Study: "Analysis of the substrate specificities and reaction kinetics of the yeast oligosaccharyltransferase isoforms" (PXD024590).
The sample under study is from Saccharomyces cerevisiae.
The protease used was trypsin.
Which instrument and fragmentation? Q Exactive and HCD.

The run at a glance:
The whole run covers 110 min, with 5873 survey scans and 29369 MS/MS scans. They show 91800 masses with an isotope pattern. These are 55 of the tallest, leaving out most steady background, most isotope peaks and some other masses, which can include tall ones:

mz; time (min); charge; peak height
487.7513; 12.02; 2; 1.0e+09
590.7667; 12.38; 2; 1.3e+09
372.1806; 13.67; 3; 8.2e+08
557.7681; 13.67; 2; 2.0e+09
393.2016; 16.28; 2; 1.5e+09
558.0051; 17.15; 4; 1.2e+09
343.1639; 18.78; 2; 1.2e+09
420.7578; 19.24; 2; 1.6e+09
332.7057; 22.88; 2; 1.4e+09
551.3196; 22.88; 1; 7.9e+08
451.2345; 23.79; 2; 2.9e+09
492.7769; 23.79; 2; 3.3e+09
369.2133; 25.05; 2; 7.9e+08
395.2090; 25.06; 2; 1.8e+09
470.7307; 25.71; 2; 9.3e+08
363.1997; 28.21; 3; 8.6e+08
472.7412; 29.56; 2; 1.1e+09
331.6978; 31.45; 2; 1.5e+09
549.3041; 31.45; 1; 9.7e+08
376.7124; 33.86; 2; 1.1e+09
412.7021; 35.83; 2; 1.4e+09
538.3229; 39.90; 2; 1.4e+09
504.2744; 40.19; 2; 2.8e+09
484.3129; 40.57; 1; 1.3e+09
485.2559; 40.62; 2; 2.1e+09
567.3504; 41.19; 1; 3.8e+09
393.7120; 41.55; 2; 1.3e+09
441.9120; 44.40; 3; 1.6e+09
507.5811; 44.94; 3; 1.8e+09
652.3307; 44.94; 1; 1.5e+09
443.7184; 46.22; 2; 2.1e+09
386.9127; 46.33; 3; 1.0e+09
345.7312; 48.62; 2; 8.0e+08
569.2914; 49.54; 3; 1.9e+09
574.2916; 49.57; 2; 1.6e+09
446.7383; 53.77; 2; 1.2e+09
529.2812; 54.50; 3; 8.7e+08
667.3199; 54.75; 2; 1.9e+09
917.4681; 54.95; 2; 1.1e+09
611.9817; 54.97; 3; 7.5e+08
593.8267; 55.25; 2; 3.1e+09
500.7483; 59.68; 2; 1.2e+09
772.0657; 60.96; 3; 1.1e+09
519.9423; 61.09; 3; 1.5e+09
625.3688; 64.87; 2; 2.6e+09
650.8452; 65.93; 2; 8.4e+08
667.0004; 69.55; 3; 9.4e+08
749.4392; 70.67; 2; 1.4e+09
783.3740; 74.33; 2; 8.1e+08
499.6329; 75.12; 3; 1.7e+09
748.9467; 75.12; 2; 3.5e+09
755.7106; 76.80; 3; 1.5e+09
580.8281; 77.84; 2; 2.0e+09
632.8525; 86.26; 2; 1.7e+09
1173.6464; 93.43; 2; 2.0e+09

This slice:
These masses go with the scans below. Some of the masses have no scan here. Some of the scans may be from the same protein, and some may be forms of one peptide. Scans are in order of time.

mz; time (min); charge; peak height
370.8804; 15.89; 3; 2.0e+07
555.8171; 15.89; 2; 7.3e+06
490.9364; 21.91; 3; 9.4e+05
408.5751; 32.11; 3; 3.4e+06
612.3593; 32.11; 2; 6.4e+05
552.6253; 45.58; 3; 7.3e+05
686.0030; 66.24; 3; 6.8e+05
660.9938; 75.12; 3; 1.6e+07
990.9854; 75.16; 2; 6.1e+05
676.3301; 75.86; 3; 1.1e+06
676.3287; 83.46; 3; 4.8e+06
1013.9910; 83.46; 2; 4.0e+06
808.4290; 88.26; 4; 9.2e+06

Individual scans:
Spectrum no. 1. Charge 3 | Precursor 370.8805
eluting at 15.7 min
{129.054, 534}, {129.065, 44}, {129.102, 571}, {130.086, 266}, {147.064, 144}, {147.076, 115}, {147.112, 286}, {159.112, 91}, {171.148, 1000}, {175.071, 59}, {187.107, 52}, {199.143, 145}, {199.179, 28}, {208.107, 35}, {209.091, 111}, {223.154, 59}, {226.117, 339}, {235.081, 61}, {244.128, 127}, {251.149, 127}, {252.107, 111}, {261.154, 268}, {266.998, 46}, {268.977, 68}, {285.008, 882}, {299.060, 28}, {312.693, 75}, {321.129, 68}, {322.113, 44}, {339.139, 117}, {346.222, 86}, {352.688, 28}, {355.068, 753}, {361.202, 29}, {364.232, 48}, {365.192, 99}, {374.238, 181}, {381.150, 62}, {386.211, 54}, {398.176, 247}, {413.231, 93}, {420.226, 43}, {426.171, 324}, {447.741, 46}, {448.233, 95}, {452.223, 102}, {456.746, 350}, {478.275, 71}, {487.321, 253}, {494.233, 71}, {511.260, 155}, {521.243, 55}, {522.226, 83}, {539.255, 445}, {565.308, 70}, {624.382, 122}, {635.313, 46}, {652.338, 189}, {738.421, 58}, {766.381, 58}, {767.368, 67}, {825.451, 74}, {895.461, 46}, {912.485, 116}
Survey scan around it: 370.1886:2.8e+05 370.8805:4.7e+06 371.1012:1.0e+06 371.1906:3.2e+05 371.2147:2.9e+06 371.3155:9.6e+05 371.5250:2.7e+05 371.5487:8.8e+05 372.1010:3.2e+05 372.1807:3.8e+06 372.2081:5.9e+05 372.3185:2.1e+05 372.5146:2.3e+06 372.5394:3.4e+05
Annotation: 147.112 (y1), 261.154 (y2), 374.238 (y3), 487.321 (y4), 624.382 (y5), 312.693 (y5^2), 738.421 (y6), 825.451 (y7), 413.231 (y7^2), 912.485 (y8), 456.746 (y8^2), 199.143 (b2), 129.102 (y1-H2O), 130.086 (y1-NH3), 244.128 (y2-NH3), 361.202 (y6-NH3^2), 895.461 (y8-NH3), 447.741 (y8-H2O^2), 448.233 (y8-NH3^2), 171.148 (a2), 321.129 (SNH-H2O internal), 339.139 (SNH internal), 364.232 (HLL internal), 365.192 (NHL internal), 426.171 (SSNH internal), 452.223 (SNHL internal), 478.275 (NHLL internal)
Plausible peptides:
  VVSSNHLLNK, probability 0.99

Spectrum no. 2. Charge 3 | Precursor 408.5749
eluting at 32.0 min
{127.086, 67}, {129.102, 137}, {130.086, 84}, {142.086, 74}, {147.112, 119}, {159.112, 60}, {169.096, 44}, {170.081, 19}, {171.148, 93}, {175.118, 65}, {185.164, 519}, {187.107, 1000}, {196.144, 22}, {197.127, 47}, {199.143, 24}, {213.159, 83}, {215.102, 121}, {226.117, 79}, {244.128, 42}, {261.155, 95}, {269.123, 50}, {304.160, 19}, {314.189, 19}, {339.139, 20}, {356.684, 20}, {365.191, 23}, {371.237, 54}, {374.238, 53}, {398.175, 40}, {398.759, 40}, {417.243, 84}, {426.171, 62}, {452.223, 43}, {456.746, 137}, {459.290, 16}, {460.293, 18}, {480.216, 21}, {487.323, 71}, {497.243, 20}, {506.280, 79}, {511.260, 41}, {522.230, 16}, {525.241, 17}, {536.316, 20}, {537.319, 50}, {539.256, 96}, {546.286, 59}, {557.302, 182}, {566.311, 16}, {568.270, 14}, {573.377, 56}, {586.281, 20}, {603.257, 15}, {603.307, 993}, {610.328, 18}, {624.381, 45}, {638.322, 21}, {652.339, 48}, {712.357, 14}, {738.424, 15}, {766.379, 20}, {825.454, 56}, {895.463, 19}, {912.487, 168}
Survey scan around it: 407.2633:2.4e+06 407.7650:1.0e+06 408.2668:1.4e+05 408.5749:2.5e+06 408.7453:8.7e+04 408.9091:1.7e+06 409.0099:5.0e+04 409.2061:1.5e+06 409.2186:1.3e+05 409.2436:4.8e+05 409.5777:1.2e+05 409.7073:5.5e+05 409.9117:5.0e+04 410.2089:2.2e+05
Relative to scan 1, this peptide measures about 113.08 Da heavier. Shared peaks include that scan's y2, y3, y4, y5, y6, y7, y8 and y8^2.
Annotation: 147.112 (y1), 261.155 (y2), 374.238 (y3), 487.323 (y4), 624.381 (y5), 738.424 (y6), 825.454 (y7), 912.487 (y8), 456.746 (y8^2), 506.280 (y9^2), 213.159 (b2), 129.102 (y1-H2O), 130.086 (y1-NH3), 244.128 (y2-NH3), 895.463 (y8-NH3), 185.164 (a2), 339.139 (SNH internal), 365.191 (NHL internal), 426.171 (SSNH internal), 452.223 (SNHL internal)
Plausible peptides:
  LVVSSNHLLNK, probability 0.99

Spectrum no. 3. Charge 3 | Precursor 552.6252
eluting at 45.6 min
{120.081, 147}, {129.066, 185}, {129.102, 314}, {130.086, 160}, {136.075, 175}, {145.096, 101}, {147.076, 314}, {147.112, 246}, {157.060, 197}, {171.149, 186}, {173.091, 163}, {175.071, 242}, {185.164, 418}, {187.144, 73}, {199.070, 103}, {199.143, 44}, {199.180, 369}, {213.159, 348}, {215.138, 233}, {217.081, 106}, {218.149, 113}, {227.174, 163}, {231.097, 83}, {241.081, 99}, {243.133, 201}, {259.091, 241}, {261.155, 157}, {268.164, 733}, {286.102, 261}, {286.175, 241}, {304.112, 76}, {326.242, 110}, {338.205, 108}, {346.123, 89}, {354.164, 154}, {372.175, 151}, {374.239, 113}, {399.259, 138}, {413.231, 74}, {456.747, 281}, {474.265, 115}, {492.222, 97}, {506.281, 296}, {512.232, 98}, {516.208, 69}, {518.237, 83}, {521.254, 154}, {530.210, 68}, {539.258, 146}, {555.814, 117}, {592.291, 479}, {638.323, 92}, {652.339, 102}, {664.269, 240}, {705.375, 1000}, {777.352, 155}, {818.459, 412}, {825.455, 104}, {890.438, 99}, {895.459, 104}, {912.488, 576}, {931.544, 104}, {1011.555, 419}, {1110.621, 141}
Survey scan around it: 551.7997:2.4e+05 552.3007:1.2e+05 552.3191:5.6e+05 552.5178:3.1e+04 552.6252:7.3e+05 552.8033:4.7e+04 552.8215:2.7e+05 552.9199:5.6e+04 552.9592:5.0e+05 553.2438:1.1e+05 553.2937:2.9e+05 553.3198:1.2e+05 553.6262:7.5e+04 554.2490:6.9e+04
Against scan 2, this peptide measures about 432.15 Da heavier. The peaks in common include scan 2's y1, y2, y3, y7, y8, y8^2 and y9^2.
Annotation: 147.112 (y1), 261.155 (y2), 374.239 (y3), 825.455 (y7), 413.231 (y7^2), 912.488 (y8), 456.747 (y8^2), 1011.555 (y9), 506.281 (y9^2), 1110.621 (y10), 555.814 (y10^2), 175.071 (b2), 304.112 (b3), 129.102 (y1-H2O), 130.086 (y1-NH3), 895.459 (y8-NH3), 157.060 (b2-H2O), 286.102 (b3-H2O), 147.076 (a2), 268.164 (VVS-H2O internal), 286.175 (VVS internal), 346.123 (SEE internal), 354.164 (EEL-H2O internal), 372.175 (EEL internal), 399.259 (LVVS internal)
Plausible peptides:
  SSEELVVSSNHLLNK, probability 0.99

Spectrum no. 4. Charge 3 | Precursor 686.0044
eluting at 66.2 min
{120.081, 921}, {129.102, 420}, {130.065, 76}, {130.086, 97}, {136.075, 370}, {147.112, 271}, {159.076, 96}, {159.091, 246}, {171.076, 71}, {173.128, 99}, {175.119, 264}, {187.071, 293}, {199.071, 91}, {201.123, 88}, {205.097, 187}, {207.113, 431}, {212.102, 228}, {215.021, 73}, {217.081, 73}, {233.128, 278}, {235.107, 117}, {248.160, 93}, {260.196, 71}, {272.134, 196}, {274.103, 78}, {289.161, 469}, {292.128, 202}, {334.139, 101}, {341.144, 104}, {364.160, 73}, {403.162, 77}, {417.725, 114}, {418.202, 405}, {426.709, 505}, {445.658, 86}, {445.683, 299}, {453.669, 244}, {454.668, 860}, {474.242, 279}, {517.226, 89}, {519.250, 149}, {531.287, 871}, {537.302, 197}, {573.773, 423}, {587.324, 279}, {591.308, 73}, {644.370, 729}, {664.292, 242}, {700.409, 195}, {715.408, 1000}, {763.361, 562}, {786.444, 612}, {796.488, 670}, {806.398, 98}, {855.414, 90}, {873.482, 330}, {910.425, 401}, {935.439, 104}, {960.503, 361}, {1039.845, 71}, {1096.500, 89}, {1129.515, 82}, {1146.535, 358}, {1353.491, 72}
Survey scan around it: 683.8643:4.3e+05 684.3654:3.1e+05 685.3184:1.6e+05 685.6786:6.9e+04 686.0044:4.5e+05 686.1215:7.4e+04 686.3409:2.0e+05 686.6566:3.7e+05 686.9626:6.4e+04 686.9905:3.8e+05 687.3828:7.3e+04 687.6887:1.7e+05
Annotation: 175.119 (y1), 289.161 (y2), 418.202 (y3), 531.287 (y4), 644.370 (y5), 715.408 (y6), 786.444 (y7), 873.482 (y8), 960.503 (y9), 517.226 (b4), 664.292 (b5), 763.361 (b6), 910.425 (b7), 1096.500 (b9), 272.134 (y2-NH3), 159.076 (SA internal), 187.071 (GE internal), 199.071 (ES-H2O internal), 205.097 (FG internal), 217.081 (ES internal), 274.103 (SE[+57.0215] internal), 334.139 (FGE internal), 120.081 (F immonium)
Plausible peptides:
  KSE[+57.0215]DFVFGESSAALLENR, probability 0.40
  KSED[+57.0215]FVFGESSAALLENR, probability 0.25
  K[+57.0215]SEDFVFGESSAALLENR, probability 0.05
The peaks do not settle the modification site.

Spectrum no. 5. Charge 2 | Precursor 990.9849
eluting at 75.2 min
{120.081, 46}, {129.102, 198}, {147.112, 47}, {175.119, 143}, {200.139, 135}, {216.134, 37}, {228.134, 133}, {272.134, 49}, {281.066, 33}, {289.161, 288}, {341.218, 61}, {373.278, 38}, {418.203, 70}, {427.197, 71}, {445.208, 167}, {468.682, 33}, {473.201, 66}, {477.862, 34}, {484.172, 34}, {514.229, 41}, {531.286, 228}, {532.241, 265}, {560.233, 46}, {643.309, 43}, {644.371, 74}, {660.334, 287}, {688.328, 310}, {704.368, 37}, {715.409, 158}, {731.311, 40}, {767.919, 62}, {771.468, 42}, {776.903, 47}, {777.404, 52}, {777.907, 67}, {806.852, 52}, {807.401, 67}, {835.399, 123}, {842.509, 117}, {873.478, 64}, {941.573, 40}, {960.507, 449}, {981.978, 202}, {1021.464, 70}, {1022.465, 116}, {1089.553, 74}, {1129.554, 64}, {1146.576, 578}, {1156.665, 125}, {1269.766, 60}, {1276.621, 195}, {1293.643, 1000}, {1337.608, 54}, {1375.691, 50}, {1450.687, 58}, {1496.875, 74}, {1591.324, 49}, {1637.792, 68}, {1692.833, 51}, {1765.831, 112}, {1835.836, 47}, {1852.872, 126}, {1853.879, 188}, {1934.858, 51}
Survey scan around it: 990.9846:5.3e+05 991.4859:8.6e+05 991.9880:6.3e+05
Annotation: 175.119 (y1), 289.161 (y2), 418.203 (y3), 531.286 (y4), 644.371 (y5), 715.409 (y6), 873.478 (y8), 960.507 (y9), 1089.553 (y10), 1146.576 (y11), 1293.643 (y12), 1765.831 (y16), 1852.872 (y17), 216.134 (b2), 688.328 (b6), 835.399 (b7), 1021.464 (b9), 1337.608 (b13), 1450.687 (b14), 272.134 (y2-NH3), 1129.554 (y11-NH3), 1276.621 (y12-NH3), 1375.691 (y13-NH3), 1835.836 (y17-NH3), 660.334 (a6), 807.401 (a7), 981.978 (parent-H2O^2), 473.201 (ED[-18.0106]FV internal), 120.081 (F immonium), 1853.879 (y17 iso1)
Plausible peptides:
  KSED[-18.0106]FVFGESSAALLENR, probability 0.70
  KSE[-18.0106]DFVFGESSAALLENR, probability 0.20
The peaks do not settle the modification site.

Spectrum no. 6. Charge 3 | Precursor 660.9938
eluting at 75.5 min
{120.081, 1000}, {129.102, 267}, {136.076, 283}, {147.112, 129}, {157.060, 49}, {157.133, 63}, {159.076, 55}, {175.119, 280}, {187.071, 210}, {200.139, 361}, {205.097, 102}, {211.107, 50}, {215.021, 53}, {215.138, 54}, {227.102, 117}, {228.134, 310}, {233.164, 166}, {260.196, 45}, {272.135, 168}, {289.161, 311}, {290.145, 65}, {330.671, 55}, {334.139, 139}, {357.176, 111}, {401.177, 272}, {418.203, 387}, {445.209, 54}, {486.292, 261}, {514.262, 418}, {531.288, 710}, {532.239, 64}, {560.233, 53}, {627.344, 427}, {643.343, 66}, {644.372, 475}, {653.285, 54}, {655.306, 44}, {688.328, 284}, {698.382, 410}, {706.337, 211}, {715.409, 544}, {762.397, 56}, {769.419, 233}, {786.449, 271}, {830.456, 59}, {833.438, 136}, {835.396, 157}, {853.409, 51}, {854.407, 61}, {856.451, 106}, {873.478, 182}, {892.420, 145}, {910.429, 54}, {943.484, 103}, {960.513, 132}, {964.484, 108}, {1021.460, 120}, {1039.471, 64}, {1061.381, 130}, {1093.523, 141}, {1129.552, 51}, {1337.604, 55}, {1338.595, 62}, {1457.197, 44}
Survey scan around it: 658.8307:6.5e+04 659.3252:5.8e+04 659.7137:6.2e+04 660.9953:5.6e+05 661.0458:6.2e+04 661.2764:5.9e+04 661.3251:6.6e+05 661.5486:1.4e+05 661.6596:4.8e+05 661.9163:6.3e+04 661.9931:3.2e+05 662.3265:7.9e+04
Annotation: no assignments
Plausible peptides: unknown

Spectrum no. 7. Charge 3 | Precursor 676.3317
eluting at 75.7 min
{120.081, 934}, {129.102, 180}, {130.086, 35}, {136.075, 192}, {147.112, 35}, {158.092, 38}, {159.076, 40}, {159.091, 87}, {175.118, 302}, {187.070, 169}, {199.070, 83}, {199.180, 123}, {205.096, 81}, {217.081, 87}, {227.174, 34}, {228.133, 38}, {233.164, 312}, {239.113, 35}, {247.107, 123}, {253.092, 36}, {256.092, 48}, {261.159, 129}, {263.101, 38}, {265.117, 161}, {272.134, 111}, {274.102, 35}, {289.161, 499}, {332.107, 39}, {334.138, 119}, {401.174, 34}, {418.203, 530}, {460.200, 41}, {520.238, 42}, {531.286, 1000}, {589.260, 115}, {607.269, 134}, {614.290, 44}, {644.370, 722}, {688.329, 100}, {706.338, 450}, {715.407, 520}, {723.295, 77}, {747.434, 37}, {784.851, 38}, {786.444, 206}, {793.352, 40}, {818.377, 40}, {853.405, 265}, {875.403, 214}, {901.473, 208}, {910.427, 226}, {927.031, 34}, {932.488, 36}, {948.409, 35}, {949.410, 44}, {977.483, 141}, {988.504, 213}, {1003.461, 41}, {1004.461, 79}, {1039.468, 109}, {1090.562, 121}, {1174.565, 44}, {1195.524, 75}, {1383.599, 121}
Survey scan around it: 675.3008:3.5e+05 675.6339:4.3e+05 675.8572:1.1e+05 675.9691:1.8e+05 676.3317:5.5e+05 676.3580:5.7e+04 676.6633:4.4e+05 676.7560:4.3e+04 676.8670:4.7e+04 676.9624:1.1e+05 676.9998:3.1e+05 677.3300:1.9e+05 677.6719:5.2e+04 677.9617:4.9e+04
Annotation: 175.118 (y1), 289.161 (y2), 418.203 (y3), 531.286 (y4), 644.370 (y5), 715.407 (y6), 786.444 (y7), 901.473 (y8), 988.504 (y9), 1174.565 (y11), 460.200 (b4), 607.269 (b5), 706.338 (b6), 853.405 (b7), 910.427 (b8), 1039.468 (b9), 520.238 (b9^2), 1383.599 (b13), 158.092 (y1-NH3), 272.134 (y2-NH3), 401.174 (y3-NH3), 589.260 (b5-H2O), 688.329 (b6-H2O), 159.076 (GE-CO internal), 187.070 (GE internal), 199.070 (SE-H2O internal), 199.180 (LL-CO internal), 205.096 (FG internal), 217.081 (SE internal), 227.174 (LL internal), 256.092 (GES-H2O internal), 263.101 (DF internal), 274.102 (GES internal), 332.107 (SED internal), 334.138 (FGE internal), 120.081 (F immonium)
Plausible peptides:
  KSEDFVFGESS[+27.9949]AALLENR, probability 0.90

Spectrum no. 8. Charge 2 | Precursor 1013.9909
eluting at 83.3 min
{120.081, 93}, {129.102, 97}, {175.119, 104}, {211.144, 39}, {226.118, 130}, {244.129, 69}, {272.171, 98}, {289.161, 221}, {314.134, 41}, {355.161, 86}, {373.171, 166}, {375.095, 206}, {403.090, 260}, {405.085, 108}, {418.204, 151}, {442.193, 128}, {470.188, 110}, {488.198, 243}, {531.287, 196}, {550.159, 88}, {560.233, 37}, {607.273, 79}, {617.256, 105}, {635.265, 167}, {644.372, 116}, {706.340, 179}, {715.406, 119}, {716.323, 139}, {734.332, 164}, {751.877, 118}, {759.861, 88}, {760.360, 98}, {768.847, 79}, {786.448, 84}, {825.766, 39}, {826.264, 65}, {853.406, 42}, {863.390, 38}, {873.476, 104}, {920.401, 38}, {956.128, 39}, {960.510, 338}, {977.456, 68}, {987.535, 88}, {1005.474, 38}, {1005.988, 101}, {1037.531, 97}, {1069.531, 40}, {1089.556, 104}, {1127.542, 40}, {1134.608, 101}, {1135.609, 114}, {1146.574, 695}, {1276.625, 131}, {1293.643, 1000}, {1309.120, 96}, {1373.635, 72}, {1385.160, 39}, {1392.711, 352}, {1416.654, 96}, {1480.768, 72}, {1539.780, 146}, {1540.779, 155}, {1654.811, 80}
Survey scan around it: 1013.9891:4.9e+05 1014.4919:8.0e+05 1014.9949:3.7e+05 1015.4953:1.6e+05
The same neutral mass as scan 7, at another charge, but 8 min later. A modification may sit on another residue here, which would move the fragments between the two sites. The peaks in common include that scan's y1, y2, y3, y4, y5, y6 and y7.
Annotation: 175.119 (y1), 289.161 (y2), 418.204 (y3), 531.287 (y4), 644.372 (y5), 715.406 (y6), 786.448 (y7), 873.476 (y8), 960.510 (y9), 1089.556 (y10), 1146.574 (y11), 1293.643 (y12), 1392.711 (y13), 1539.780 (y14), 1654.811 (y15), 244.129 (b2), 373.171 (b3), 488.198 (b4), 635.265 (b5), 734.332 (b6), 1276.625 (y12-NH3), 226.118 (b2-H2O), 355.161 (b3-H2O), 470.188 (b4-H2O), 617.256 (b5-H2O), 716.323 (b6-H2O), 863.390 (b7-H2O), 129.102 (a1), 607.273 (a5), 706.340 (a6), 1005.474 (parent-NH3^2), 120.081 (F immonium), 1540.779 (y14 iso1)
Plausible peptides:
  K[+27.9949]SEDFVFGESSAALLENR, probability 0.65
  [+27.9949]-KSEDFVFGESSAALLENR, probability 0.25
The peaks do not settle the modification site.

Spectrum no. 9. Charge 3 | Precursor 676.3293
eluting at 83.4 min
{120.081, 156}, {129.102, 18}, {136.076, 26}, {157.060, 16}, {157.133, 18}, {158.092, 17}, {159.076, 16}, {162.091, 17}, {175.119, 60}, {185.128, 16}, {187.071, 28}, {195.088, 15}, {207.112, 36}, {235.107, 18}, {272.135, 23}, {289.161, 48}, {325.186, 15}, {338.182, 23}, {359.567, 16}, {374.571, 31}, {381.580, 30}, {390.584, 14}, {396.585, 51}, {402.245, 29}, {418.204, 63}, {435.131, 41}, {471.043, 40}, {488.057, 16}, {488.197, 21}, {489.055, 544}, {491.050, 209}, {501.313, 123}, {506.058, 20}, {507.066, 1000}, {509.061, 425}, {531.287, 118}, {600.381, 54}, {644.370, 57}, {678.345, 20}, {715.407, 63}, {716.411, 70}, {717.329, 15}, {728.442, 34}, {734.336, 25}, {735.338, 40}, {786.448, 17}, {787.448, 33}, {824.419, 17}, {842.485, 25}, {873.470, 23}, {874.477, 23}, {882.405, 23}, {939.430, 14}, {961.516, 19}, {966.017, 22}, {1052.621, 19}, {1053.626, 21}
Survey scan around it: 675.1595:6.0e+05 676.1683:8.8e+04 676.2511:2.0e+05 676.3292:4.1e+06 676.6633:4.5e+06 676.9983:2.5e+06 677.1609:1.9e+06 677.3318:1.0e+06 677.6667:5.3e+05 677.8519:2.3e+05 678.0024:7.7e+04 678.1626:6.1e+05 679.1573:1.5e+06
Annotation: 175.119 (y1), 289.161 (y2), 418.204 (y3), 531.287 (y4), 644.370 (y5), 715.407 (y6), 786.448 (y7), 873.470 (y8), 488.197 (b4), 734.336 (b6), 158.092 (y1-NH3), 272.135 (y2-NH3), 129.102 (a1), 120.081 (F immonium), 874.477 (y8 iso1)
Plausible peptides:
  K[+27.9949]SEDFVFGESSAALLENR, probability 0.50
  KS[+27.9949]EDFVFGESSAALLENR, probability 0.25
  [+27.9949]-KSEDFVFGESSAALLENR, probability 0.15
The peaks do not settle the modification site.

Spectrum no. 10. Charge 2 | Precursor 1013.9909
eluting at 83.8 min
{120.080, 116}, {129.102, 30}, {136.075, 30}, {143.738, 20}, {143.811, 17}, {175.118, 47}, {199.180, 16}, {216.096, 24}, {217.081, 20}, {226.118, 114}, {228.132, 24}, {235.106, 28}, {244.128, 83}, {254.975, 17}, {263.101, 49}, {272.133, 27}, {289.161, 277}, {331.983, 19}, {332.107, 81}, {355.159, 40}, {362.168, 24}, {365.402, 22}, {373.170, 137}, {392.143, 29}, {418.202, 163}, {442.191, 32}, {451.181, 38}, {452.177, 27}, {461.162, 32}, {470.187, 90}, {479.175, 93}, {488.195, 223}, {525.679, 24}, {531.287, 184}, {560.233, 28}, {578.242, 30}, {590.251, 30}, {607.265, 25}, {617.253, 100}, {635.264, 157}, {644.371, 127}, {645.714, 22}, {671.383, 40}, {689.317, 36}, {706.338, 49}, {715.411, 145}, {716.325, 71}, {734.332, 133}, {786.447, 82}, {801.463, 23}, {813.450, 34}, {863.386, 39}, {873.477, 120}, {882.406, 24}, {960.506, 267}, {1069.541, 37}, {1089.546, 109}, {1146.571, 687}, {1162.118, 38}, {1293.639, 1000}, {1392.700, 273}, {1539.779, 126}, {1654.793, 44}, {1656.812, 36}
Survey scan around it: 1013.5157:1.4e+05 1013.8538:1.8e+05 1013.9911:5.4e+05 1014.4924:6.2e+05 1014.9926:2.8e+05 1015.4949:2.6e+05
Same neutral mass as scan 7, at another charge, but 8 min later. A modification may sit on another residue here, which would move the fragments between the two sites. The peaks in common include scan 7's y1, y2, y3, y4, y5, y6 and y7.
Annotation: 175.118 (y1), 289.161 (y2), 418.202 (y3), 531.287 (y4), 644.371 (y5), 715.411 (y6), 786.447 (y7), 873.477 (y8), 960.506 (y9), 1089.546 (y10), 1146.571 (y11), 1293.639 (y12), 1392.700 (y13), 1539.779 (y14), 1654.793 (y15), 244.128 (b2), 373.170 (b3), 488.195 (b4), 635.264 (b5), 734.332 (b6), 272.133 (y2-NH3), 226.118 (b2-H2O), 355.159 (b3-H2O), 470.187 (b4-H2O), 617.253 (b5-H2O), 716.325 (b6-H2O), 863.386 (b7-H2O), 129.102 (a1), 706.338 (a6), 217.081 (SE internal), 235.106 (DF-CO internal), 263.101 (DF internal), 332.107 (SED internal), 362.168 (DFV internal), 392.143 (EDF internal), 479.175 (SEDF internal), 120.080 (F immonium)
Plausible peptides:
  [+27.9949]-KSEDFVFGESSAALLENR, probability 0.70
  K[+27.9949]SEDFVFGESSAALLENR, probability 0.15
The peaks do not settle the modification site.

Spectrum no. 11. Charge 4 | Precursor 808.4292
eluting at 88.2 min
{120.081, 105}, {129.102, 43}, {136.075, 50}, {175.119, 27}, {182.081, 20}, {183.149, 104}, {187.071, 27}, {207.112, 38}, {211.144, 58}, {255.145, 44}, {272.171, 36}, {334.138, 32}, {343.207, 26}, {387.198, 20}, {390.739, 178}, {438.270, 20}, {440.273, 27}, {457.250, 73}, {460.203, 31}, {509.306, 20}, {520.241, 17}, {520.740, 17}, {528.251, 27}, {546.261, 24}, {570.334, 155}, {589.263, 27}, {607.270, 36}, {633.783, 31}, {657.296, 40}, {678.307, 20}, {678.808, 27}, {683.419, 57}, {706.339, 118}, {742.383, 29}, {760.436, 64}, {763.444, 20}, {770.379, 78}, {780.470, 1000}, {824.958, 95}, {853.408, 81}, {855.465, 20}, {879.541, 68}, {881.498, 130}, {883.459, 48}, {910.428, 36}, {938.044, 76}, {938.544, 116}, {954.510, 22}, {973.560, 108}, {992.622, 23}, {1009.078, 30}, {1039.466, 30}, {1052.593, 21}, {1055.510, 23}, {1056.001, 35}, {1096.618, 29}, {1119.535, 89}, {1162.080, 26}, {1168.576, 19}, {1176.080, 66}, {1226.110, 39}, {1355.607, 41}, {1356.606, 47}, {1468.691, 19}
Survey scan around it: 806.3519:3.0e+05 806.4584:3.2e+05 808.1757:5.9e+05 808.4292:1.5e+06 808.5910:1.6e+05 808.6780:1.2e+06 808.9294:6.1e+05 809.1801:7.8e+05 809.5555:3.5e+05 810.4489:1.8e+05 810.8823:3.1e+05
Annotation: 175.119 (y1), 272.171 (y2), 343.207 (y3), 457.250 (y4), 570.334 (y5), 683.419 (y6), 780.470 (y7), 390.739 (y7^2), 879.541 (y8), 440.273 (y8^2), 992.622 (y9), 760.436 (y13^2), 824.958 (y14^2), 881.498 (y15^2), 938.044 (y16^2), 973.560 (y17^2), 1009.078 (y18^2), 1052.593 (y19^2), 460.203 (b4), 607.270 (b5), 706.339 (b6), 853.408 (b7), 910.428 (b8), 1039.466 (b9), 520.241 (b9^2), 1355.607 (b13), 678.307 (b13^2), 1468.691 (b14), 1055.510 (b19^2), 1119.535 (b20^2), 1176.080 (b21^2), 255.145 (y2-NH3), 763.444 (y7-NH3), 589.263 (b5-H2O), 633.783 (b12-H2O^2), 183.149 (PI-CO internal), 187.071 (GE internal), 211.144 (PI internal), 334.138 (FGE internal), 438.270 (QIVP internal), 509.306 (PILNA internal), 528.251 (NREQ internal), 120.081 (F immonium), 520.740 (b9^2 iso1), 678.808 (b13^2 iso1), 938.544 (y16^2 iso1), 1356.606 (b13 iso1)
Plausible peptides:
  KSEDFVFGESSAALLENREQIVPILNAPR as its M+1 isotope, probability 0.99

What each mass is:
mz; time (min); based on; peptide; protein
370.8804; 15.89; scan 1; VVSSNHLLNK; WBP1
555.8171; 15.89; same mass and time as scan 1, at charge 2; VVSSNHLLNK; WBP1
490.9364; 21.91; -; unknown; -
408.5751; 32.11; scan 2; LVVSSNHLLNK; WBP1
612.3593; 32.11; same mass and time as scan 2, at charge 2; LVVSSNHLLNK; WBP1
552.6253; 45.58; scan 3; SSEELVVSSNHLLNK; WBP1
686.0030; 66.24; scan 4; KSE[+57.0215]DFVFGESSAALLENR (only a guess); WBP1, if the peptide is right
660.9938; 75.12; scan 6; unknown; -
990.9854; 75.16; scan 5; KSED[-18.0106]FVFGESSAALLENR (site uncertain); WBP1
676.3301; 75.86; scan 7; KSEDFVFGESS[+27.9949]AALLENR; WBP1
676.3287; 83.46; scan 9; K[+27.9949]SEDFVFGESSAALLENR (site uncertain); WBP1
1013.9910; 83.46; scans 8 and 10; [+27.9949]-KSEDFVFGESSAALLENR (site uncertain); WBP1
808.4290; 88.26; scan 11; KSEDFVFGESSAALLENREQIVPILNAPR as its M+1 isotope; WBP1

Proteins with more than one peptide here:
- Scans 1, 2, 3, 5, 7, 8, 9, 10 and 11: 5 peptides of Dolichyl-diphosphooligosaccharide--protein glycosyltransferase subunit WBP1 (WBP1, P33767). These scans cover residues 147-161 and 168-196 of its 430 residues. Scan 4 may belong here too.